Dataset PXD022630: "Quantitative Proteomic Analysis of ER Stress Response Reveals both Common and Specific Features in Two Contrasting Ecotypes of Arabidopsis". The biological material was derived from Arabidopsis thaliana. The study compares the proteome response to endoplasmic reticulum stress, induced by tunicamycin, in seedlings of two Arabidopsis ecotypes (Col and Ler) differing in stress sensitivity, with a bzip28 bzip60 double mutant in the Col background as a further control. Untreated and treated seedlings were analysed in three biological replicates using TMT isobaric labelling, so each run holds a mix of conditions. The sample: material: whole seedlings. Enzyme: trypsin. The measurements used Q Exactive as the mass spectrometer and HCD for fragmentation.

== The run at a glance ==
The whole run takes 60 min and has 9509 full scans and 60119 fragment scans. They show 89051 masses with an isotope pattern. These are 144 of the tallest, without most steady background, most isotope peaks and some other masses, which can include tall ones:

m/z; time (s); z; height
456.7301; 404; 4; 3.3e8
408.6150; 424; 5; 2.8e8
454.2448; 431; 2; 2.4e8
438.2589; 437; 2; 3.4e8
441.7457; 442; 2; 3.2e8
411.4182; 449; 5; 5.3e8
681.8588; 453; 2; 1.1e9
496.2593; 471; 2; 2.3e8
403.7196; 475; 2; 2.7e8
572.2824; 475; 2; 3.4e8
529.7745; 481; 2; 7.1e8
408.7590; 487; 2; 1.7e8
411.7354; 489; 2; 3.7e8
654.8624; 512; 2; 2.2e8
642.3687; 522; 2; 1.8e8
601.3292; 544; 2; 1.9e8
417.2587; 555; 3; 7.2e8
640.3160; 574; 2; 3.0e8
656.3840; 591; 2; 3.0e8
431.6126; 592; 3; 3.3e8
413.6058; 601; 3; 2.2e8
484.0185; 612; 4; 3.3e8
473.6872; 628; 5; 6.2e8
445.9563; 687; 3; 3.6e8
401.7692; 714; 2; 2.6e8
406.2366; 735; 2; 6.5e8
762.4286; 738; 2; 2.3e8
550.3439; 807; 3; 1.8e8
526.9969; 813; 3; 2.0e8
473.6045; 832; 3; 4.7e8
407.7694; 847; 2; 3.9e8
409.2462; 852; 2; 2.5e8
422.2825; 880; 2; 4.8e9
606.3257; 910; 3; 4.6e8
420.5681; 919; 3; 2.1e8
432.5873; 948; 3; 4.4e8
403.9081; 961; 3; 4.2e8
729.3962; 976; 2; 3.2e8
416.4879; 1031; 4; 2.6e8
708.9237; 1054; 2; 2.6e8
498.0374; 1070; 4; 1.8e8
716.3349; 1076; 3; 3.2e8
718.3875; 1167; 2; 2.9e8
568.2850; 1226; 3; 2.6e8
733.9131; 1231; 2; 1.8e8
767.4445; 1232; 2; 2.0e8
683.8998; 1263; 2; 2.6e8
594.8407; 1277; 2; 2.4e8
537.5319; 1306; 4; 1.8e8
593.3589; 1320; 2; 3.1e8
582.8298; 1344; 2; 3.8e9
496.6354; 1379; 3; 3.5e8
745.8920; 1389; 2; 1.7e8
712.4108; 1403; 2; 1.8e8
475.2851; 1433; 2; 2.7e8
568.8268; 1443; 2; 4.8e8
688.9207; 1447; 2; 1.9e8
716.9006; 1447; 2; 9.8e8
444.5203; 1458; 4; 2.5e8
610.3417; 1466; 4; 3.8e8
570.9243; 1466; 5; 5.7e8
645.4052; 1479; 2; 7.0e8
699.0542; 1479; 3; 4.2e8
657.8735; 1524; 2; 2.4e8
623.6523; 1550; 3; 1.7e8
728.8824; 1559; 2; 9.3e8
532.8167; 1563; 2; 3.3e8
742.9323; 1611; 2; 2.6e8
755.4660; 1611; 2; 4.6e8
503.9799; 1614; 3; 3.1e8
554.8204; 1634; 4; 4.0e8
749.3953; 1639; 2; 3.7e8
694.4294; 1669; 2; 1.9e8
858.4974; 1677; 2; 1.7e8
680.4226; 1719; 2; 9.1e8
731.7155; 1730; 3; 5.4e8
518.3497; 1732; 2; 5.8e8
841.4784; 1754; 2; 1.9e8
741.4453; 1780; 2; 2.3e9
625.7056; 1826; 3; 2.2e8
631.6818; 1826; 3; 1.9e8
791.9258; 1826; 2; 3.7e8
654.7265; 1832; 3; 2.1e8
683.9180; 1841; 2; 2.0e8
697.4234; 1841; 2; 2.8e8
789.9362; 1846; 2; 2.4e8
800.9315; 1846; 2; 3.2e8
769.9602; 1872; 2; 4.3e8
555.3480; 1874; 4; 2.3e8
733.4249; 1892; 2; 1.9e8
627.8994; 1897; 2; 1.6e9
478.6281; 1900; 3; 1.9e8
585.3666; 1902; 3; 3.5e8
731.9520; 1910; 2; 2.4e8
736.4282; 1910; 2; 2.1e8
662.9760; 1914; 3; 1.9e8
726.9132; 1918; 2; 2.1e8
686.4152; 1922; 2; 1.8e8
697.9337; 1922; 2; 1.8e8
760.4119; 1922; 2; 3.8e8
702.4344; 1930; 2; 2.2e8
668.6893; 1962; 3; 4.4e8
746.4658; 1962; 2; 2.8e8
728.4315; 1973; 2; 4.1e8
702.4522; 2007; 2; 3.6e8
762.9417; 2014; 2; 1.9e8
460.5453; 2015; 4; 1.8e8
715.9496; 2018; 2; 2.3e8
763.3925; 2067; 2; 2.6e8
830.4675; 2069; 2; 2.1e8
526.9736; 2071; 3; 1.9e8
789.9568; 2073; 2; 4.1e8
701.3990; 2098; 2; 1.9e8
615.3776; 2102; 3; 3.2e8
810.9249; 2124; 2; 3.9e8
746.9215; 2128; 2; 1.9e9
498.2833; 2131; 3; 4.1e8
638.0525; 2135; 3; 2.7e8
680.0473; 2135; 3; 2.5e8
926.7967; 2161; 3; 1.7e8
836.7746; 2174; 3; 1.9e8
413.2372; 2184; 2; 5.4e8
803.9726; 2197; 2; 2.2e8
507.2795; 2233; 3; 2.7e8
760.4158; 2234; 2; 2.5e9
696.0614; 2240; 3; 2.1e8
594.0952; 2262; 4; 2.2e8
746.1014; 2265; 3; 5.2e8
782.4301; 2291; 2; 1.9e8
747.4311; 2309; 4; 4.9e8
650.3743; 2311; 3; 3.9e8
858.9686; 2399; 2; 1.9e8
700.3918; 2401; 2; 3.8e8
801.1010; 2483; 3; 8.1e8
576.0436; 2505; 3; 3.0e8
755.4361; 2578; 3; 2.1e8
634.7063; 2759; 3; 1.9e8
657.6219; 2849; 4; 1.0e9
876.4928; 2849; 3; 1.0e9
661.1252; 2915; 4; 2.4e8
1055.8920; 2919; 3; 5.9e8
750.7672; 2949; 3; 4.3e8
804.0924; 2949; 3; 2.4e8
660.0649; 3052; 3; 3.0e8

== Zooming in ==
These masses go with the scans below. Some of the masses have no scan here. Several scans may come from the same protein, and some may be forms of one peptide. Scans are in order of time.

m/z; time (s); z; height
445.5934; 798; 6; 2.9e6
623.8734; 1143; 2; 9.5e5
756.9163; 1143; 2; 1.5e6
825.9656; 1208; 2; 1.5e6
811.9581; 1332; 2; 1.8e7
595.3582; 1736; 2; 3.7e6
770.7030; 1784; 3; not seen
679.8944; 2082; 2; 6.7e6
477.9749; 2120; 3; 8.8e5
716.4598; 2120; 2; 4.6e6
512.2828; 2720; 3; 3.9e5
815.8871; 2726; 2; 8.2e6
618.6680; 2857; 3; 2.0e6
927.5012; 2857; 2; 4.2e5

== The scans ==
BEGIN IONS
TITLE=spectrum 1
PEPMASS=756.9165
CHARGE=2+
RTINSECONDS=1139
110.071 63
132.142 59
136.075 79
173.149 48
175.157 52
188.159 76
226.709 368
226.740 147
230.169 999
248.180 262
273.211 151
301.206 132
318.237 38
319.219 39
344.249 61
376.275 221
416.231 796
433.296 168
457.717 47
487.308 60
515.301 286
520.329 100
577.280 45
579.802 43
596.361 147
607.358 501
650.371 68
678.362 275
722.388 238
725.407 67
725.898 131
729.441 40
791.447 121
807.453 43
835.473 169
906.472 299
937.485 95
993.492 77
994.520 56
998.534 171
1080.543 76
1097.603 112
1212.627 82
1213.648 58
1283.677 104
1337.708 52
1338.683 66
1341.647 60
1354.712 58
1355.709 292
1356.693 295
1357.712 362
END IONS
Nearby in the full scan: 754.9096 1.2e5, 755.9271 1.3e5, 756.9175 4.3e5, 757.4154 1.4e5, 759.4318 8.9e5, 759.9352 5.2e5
Best hit: [TMT6plex]-AN[Deamidated]VYLDSSGK[TMT6plex] [high, 99%]
Source protein: ACT domain-containing protein ACR11 (ACR11, Q9FZ47)
What each peak is:
mz,ion
136.075,immonium Y
230.169,tag ion
273.211,a1
301.206,b1
376.275,y1
416.231,b2
433.296,y2
487.308,a3
515.301,b3
520.329,y3
607.358,y4
650.371,a4
678.362,b4
722.388,y5
791.447,b5
835.473,y6
906.472,b6
993.492,b7
998.534,y7
1080.543,b8
1097.603,y8
1212.627,y9
1213.648,y9 isotope

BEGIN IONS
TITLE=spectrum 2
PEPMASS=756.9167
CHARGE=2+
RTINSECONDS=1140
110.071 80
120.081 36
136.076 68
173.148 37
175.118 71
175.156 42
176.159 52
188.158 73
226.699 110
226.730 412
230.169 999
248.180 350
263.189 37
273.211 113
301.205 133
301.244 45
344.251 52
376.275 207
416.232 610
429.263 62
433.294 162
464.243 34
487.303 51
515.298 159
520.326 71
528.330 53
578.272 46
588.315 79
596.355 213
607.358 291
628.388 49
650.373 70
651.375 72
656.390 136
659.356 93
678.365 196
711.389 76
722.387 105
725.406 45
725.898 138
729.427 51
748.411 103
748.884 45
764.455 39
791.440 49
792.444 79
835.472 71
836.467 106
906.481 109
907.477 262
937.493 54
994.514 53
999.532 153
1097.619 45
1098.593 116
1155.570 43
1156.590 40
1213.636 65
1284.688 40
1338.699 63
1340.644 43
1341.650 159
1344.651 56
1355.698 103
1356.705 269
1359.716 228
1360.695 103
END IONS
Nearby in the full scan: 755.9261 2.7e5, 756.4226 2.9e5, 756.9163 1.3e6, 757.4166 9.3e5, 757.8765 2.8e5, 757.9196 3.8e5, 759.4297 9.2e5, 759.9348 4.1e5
The same precursor as scan 1 and at about the same time. Shared peaks include that scan's b6, y1, y2, y3, y4, y5, y6 and y8.
Best hit: [TMT6plex]-AN[Deamidated]VYLDSSGK[TMT6plex] [high, 99%]
Source protein: ACT domain-containing protein ACR11 (ACR11, Q9FZ47)
What each peak is:
mz,ion
136.076,immonium Y
230.169,tag ion
273.211,a1
301.205,b1
376.275,y1
416.232,b2
433.294,y2
487.303,a3
515.298,b3
520.326,y3
607.358,y4
650.373,a4
678.365,b4
722.387,y5
748.411,precursor-NH3++
791.440,b5
835.472,y6
906.481,b6
1097.619,y8

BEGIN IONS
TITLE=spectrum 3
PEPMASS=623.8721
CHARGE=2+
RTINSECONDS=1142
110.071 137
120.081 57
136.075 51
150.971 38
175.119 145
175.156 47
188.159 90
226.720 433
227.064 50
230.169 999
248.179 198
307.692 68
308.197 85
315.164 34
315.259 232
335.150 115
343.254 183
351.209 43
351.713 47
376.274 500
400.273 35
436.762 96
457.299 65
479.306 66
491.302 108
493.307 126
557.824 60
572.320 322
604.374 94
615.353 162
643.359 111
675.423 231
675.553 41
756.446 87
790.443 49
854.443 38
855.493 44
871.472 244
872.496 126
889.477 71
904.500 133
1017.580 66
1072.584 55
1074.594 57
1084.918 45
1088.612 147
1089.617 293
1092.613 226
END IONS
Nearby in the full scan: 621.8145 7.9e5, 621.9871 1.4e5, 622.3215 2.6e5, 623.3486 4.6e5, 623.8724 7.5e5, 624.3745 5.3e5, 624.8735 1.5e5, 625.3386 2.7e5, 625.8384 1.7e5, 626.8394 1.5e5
Best hit: [TMT6plex]-INDALDK[TMT6plex] [high, 99%]
Source protein: Putative casein kinase II subunit beta-4 (CKB4, O80507)
What each peak is:
mz,ion
230.169,tag ion
315.259,a1
343.254,b1
376.274,y1
457.299,b2
491.302,y2
572.320,b3
615.353,precursor-NH3++
643.359,b4
675.423,y4
756.446,b5
790.443,y5
854.443,b6-NH3
871.472,b6
904.500,y6

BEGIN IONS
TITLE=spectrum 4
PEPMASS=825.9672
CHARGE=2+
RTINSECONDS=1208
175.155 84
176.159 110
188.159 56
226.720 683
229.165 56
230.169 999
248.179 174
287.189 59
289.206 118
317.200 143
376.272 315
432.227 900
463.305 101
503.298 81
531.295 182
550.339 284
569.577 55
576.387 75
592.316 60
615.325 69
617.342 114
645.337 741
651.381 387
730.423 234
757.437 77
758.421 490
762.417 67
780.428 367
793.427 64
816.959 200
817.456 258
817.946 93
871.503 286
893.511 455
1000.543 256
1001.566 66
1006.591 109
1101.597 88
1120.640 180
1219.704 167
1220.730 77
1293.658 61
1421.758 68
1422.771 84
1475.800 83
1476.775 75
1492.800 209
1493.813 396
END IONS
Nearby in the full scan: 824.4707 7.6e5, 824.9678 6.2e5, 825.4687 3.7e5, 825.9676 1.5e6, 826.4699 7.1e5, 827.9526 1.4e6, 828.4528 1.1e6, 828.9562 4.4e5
Best hit: [TMT6plex]-SDVNIIETSSK[TMT6plex] [high, 99%]
Source protein: Uridine kinase-like protein 3 (UKL3, Q8VYB2)
What each peak is:
mz,ion
230.169,tag ion
289.206,a1
317.200,b1
376.272,y1
432.227,b2
463.305,y2
503.298,a3
531.295,b3
550.339,y3
617.342,a4
645.337,b4
651.381,y4
730.423,a5
758.421,b5
762.417,y5-H2O
780.428,y5
816.959,precursor-H2O++
817.456,precursor-NH3++
817.946,precursor-NH3++ isotope
871.503,b6
893.511,y6
1000.543,b7
1006.591,y7
1101.597,b8
1120.640,y8
1219.704,y9

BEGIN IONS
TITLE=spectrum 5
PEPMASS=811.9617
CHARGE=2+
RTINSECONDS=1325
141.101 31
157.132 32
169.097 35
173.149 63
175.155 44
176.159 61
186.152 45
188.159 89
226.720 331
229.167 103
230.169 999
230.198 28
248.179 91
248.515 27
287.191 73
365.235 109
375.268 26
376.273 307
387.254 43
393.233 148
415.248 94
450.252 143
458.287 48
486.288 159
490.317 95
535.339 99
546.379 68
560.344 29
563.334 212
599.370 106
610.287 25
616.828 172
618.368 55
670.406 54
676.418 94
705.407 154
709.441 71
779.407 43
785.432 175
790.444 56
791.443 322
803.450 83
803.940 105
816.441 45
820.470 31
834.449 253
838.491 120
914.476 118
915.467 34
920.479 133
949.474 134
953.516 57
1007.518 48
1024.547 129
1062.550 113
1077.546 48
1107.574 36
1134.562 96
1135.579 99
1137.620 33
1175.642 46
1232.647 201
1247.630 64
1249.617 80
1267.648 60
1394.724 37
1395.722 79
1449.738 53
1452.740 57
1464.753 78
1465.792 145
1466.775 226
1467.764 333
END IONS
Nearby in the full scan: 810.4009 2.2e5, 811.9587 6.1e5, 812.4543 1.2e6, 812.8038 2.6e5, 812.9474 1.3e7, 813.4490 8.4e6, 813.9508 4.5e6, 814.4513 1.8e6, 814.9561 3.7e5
Best hit: [TMT6plex]-GQALADEYGIK[TMT6plex] [high, 99%]
Source protein: Ras-related protein RABE1c (RABE1C, P28186) (or a close relative)
What each peak is:
mz,ion
230.169,tag ion
287.191,b1
376.273,y1
387.254,a2
415.248,b2
458.287,a3
486.288,b3
546.379,y3
599.370,b4
670.406,b5
709.441,y4
785.432,b6
803.450,precursor-NH3++
803.940,precursor-NH3++ isotope
820.470,y5-H2O
838.491,y5
914.476,b7
915.467,b7 isotope
953.516,y6
1007.518,y7-NH3
1024.547,y7
1077.546,b8
1134.562,b9
1137.620,y8
1247.630,b10
Probably mixed in: [TMT6plex]-YGLLDESQNK[TMT6plex]/2 at m/z 812.95, with b2 450.252, y2 490.317, b3 563.334, y3 618.368, b4 676.418, y4 705.407, b5 791.443, y5 834.449, b6 920.479, y6 949.474, y7 1062.550, b8 1135.579, y8 1175.642, y9 1232.647, b9 1249.617

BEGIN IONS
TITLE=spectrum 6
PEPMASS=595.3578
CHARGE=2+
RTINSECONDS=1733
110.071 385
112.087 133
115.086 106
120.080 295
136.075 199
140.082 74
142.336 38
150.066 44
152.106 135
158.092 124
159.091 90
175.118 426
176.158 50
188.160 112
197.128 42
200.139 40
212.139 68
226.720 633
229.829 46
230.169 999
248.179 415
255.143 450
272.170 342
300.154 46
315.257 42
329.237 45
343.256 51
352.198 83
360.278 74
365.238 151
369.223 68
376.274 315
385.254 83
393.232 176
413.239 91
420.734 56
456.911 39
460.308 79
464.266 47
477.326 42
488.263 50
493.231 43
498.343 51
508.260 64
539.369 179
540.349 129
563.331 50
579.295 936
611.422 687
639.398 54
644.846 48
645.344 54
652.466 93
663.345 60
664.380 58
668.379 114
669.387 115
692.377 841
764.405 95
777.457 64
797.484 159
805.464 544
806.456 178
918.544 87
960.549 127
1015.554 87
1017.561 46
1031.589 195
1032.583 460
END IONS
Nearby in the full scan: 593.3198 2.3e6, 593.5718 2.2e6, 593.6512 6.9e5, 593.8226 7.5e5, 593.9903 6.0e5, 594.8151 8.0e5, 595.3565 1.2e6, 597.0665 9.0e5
Best hit: [TMT6plex]-YADIIIPR [high, 99%]
Source protein: Uridine kinase-like protein 3 (UKL3, Q8VYB2) (or a close relative)
What each peak is:
mz,ion
112.087,immonium R-NH3
136.075,immonium Y
158.092,y1-NH3
175.118,y1
230.169,tag ion
255.143,y2-NH3
272.170,y2
300.154,ADI internal
365.238,a1
385.254,y3
393.232,b1
413.239,ADII internal
464.266,b2
498.343,y4
579.295,b3
611.422,y5
664.380,a4
692.377,b4
777.457,a5
797.484,y7
805.464,b5
806.456,b5 isotope
918.544,b6

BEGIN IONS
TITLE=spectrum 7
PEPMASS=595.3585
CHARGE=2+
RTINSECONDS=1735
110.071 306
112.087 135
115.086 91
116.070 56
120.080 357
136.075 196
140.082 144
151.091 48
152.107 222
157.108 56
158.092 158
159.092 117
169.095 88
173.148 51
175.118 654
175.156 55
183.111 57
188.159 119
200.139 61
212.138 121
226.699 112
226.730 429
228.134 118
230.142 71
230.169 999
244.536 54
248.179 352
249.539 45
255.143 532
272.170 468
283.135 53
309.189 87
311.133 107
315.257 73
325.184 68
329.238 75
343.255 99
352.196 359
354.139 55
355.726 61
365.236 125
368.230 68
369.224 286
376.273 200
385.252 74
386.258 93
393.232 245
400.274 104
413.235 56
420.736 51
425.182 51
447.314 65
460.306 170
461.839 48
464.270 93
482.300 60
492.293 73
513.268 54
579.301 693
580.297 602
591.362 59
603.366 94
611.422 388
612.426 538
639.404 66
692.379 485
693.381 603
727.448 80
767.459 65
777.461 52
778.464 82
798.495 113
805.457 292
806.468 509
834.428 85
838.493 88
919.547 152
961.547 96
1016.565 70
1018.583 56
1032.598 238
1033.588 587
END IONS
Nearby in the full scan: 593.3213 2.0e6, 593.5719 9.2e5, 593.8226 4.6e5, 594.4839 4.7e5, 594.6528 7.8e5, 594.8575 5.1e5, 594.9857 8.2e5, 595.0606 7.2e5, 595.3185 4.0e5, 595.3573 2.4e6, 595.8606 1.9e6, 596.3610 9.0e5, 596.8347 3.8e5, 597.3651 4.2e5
The same precursor as scan 6 and at about the same time. The peaks in common include scan 6's b2, b3, b4, b5, y1, y2, y3 and y5.
Best hit: [TMT6plex]-YADIIIPR [high, 99%]
Source protein: Uridine kinase-like protein 3 (UKL3, Q8VYB2) (or a close relative)
What each peak is:
mz,ion
112.087,immonium R-NH3
136.075,immonium Y
157.108,y1-H2O
158.092,y1-NH3
175.118,y1
230.169,tag ion
255.143,y2-NH3
272.170,y2
365.236,a1
368.230,y3-NH3
385.252,y3
393.232,b1
413.235,ADII internal
464.270,b2
579.301,b3
611.422,y5
692.379,b4
777.461,a5
805.457,b5

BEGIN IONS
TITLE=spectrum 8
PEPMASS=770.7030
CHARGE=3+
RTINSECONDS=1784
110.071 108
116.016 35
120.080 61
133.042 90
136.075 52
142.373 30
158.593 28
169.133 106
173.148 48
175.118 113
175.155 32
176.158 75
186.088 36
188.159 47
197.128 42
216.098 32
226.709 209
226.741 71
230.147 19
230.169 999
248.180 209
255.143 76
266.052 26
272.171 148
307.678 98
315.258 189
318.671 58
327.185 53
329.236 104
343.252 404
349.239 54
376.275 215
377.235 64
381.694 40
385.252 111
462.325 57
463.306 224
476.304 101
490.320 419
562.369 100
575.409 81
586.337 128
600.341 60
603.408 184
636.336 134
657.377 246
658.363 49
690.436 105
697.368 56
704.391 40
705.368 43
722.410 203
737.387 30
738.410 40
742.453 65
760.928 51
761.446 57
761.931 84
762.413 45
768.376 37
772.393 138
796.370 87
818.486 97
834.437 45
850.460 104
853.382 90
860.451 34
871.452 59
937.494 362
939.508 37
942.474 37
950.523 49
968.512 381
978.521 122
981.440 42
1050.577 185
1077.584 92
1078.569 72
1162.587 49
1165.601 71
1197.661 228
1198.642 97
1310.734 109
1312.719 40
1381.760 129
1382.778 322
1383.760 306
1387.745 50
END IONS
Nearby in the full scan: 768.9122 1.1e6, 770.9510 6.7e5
Best hit: [TMT6plex]-VFC[Carbamidomethyl]C[Carbamidomethyl]GQSC[Carbamidomethyl]LPVGQSDIPR selected as M+1 [high, 99%]
Source protein: Putative casein kinase II subunit beta-4 (CKB4, O80507) (or a close relative)
What each peak is:
mz,ion
120.080,immonium F
133.042,immonium C(cam)
175.118,y1
230.169,tag ion
255.143,y2-NH3
272.171,y2
329.236,b1
385.252,y3
476.304,b2
636.336,b3
697.368,y6-H2O
768.376,a4
772.393,y7
796.370,b4
853.382,b5
871.452,y8
968.512,y9
981.440,b6

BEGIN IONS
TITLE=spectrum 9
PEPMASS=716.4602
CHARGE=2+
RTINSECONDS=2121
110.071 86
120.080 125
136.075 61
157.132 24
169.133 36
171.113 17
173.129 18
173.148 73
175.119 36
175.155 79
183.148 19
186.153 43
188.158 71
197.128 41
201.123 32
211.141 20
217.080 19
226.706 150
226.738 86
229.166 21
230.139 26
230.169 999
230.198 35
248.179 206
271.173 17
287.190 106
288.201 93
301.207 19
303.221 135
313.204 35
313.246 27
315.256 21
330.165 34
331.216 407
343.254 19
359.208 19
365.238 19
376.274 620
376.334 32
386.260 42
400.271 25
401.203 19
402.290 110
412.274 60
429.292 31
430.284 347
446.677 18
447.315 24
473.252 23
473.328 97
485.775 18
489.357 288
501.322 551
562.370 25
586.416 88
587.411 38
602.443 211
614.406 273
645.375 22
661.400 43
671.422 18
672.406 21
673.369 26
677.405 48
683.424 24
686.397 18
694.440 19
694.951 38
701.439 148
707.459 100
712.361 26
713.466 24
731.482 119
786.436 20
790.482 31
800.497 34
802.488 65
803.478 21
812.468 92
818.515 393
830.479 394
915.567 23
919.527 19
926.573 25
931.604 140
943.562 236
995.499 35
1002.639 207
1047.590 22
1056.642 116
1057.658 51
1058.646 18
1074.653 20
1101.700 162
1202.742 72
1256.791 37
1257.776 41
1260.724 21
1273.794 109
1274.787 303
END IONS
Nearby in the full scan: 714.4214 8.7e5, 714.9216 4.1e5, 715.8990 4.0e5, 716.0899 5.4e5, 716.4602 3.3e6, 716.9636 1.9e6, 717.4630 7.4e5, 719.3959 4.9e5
Best hit: [TMT6plex]-TVAISEILK[TMT6plex] [high, 99%]
Source protein: F17A9.19 protein (F17A9.19, Q9M8Z6)
What each peak is:
mz,ion
171.113,VA internal
173.129,IS-CO internal
201.123,IS internal
217.080,SE internal
230.169,tag ion
303.221,a1
330.165,ISE internal
331.216,b1
376.274,y1
401.203,AISE internal
402.290,a2
412.274,b2-H2O
430.284,b2
473.328,a3
489.357,y2
501.322,b3
586.416,a4
587.411,a4 isotope
602.443,y3
614.406,b4
683.424,b5-H2O
701.439,b5
707.459,precursor-H2O++
713.466,y4-H2O
731.482,y4
800.497,y5-H2O
802.488,a6
803.478,a6 isotope
812.468,b6-H2O
818.515,y5
830.479,b6
915.567,a7
931.604,y6
943.562,b7
1002.639,y7
1056.642,b8
1057.658,b8 isotope
1058.646,b8 2nd isotope
1101.700,y8

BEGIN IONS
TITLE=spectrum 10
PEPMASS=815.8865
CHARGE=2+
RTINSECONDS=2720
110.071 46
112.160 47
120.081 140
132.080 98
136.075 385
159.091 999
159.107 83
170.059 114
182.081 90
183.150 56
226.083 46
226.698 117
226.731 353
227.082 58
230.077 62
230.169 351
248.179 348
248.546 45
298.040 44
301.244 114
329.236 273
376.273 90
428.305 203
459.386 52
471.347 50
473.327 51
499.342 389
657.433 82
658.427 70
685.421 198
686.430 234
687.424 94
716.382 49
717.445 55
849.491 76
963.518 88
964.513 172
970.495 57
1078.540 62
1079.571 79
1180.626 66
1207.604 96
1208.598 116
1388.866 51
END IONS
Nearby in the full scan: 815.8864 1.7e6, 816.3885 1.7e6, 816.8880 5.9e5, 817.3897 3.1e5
Best hit: unknown

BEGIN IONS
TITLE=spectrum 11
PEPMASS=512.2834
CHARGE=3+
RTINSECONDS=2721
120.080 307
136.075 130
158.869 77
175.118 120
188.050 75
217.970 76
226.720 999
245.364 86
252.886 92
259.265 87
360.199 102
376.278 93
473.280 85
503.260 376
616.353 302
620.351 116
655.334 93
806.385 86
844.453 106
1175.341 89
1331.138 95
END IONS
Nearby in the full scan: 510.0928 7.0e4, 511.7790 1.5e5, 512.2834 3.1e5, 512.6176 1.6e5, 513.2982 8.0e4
Best hit: [TMT6plex]-ASDLIDAFLANR [high, 99%]
Source protein: Poly(A)-specific ribonuclease PARN (PARN, Q9LG26)
What each peak is:
mz,ion
120.080,immonium F
175.118,y1
360.199,y3
473.280,y4
503.260,b3
616.353,b4
620.351,y5
806.385,y7
844.453,b6

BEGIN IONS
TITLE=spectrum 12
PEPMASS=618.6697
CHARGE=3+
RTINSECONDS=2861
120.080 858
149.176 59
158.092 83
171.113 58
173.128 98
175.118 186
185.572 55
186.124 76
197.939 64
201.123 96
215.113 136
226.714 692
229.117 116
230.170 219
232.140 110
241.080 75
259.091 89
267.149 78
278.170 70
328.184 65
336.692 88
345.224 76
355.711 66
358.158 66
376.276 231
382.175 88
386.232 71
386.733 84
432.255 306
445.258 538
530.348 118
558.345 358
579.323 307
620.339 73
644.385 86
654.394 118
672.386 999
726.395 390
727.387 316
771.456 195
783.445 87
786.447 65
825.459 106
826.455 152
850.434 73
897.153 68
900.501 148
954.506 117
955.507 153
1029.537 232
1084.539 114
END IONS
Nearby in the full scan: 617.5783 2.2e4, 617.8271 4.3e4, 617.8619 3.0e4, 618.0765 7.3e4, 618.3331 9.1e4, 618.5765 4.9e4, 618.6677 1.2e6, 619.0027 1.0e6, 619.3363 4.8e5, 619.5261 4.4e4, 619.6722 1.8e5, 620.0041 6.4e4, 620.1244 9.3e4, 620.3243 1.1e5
Best hit: [TMT6plex]-TNLNVEEVFFSIGR [high, 99%]
Source protein: Ras-related protein RABE1c (RABE1C, P28186)
What each peak is:
mz,ion
120.080,immonium F
158.092,y1-NH3
171.113,IG internal
173.128,SI-CO internal
175.118,y1
201.123,SI internal
215.113,y2-NH3
229.117,VE internal
230.170,tag ion
232.140,y2
241.080,EE-H2O internal
259.091,EE internal
345.224,y3
358.158,VEE internal
382.175,FFS internal
432.255,y4
445.258,b2
530.348,a3
558.345,b3
579.323,y5
644.385,a4
672.386,b4
726.395,y6
727.387,y6 isotope
771.456,b5
825.459,y7
900.501,b6
954.506,y8
1029.537,b7

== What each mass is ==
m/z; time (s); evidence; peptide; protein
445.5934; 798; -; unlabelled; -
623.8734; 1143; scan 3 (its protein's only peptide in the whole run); [TMT6plex]-INDALDK[TMT6plex]; CKB4 (rests on one peptide)
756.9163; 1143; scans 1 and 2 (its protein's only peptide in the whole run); [TMT6plex]-AN[Deamidated]VYLDSSGK[TMT6plex]; ACR11 (rests on one peptide)
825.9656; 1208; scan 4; [TMT6plex]-SDVNIIETSSK[TMT6plex]; UKL3
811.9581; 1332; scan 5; [TMT6plex]-GQALADEYGIK[TMT6plex]; RABE1C (or a close relative)
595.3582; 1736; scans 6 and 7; [TMT6plex]-YADIIIPR; UKL3 (or a close relative)
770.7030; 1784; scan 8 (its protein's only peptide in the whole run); [TMT6plex]-VFC[Carbamidomethyl]C[Carbamidomethyl]GQSC[Carbamidomethyl]LPVGQSDIPR selected as M+1; CKB4 (or a close relative) (rests on one peptide)
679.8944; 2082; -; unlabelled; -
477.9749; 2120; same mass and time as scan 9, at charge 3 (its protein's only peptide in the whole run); [TMT6plex]-TVAISEILK[TMT6plex]; F17A9.19 (rests on one peptide)
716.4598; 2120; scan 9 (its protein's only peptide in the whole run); [TMT6plex]-TVAISEILK[TMT6plex]; F17A9.19 (rests on one peptide)
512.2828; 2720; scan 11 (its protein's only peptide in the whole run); [TMT6plex]-ASDLIDAFLANR; PARN (rests on one peptide)
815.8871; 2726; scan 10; unlabelled; -
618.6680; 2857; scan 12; [TMT6plex]-TNLNVEEVFFSIGR; RABE1C
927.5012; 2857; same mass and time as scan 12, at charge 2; [TMT6plex]-TNLNVEEVFFSIGR; RABE1C

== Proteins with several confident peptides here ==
- Scans 3 and 8: 2 peptides of Putative casein kinase II subunit beta-4 (CKB4, O80507). These scans cover residues 31-37 and 199-216 of its 283 residues. 1 of the peptides could also come from a close relative.
- Scans 4, 6 and 7: 2 peptides of Uridine kinase-like protein 3 (UKL3, Q8VYB2). These scans cover residues 5-15 and 219-226 of its 466 residues. 1 of the peptides could also come from a close relative.
- Scans 5 and 12: 2 peptides of Ras-related protein RABE1c (RABE1C, P28186). These scans cover residues 144-154 and 162-175 of its 216 residues. 1 of the peptides could also come from a close relative.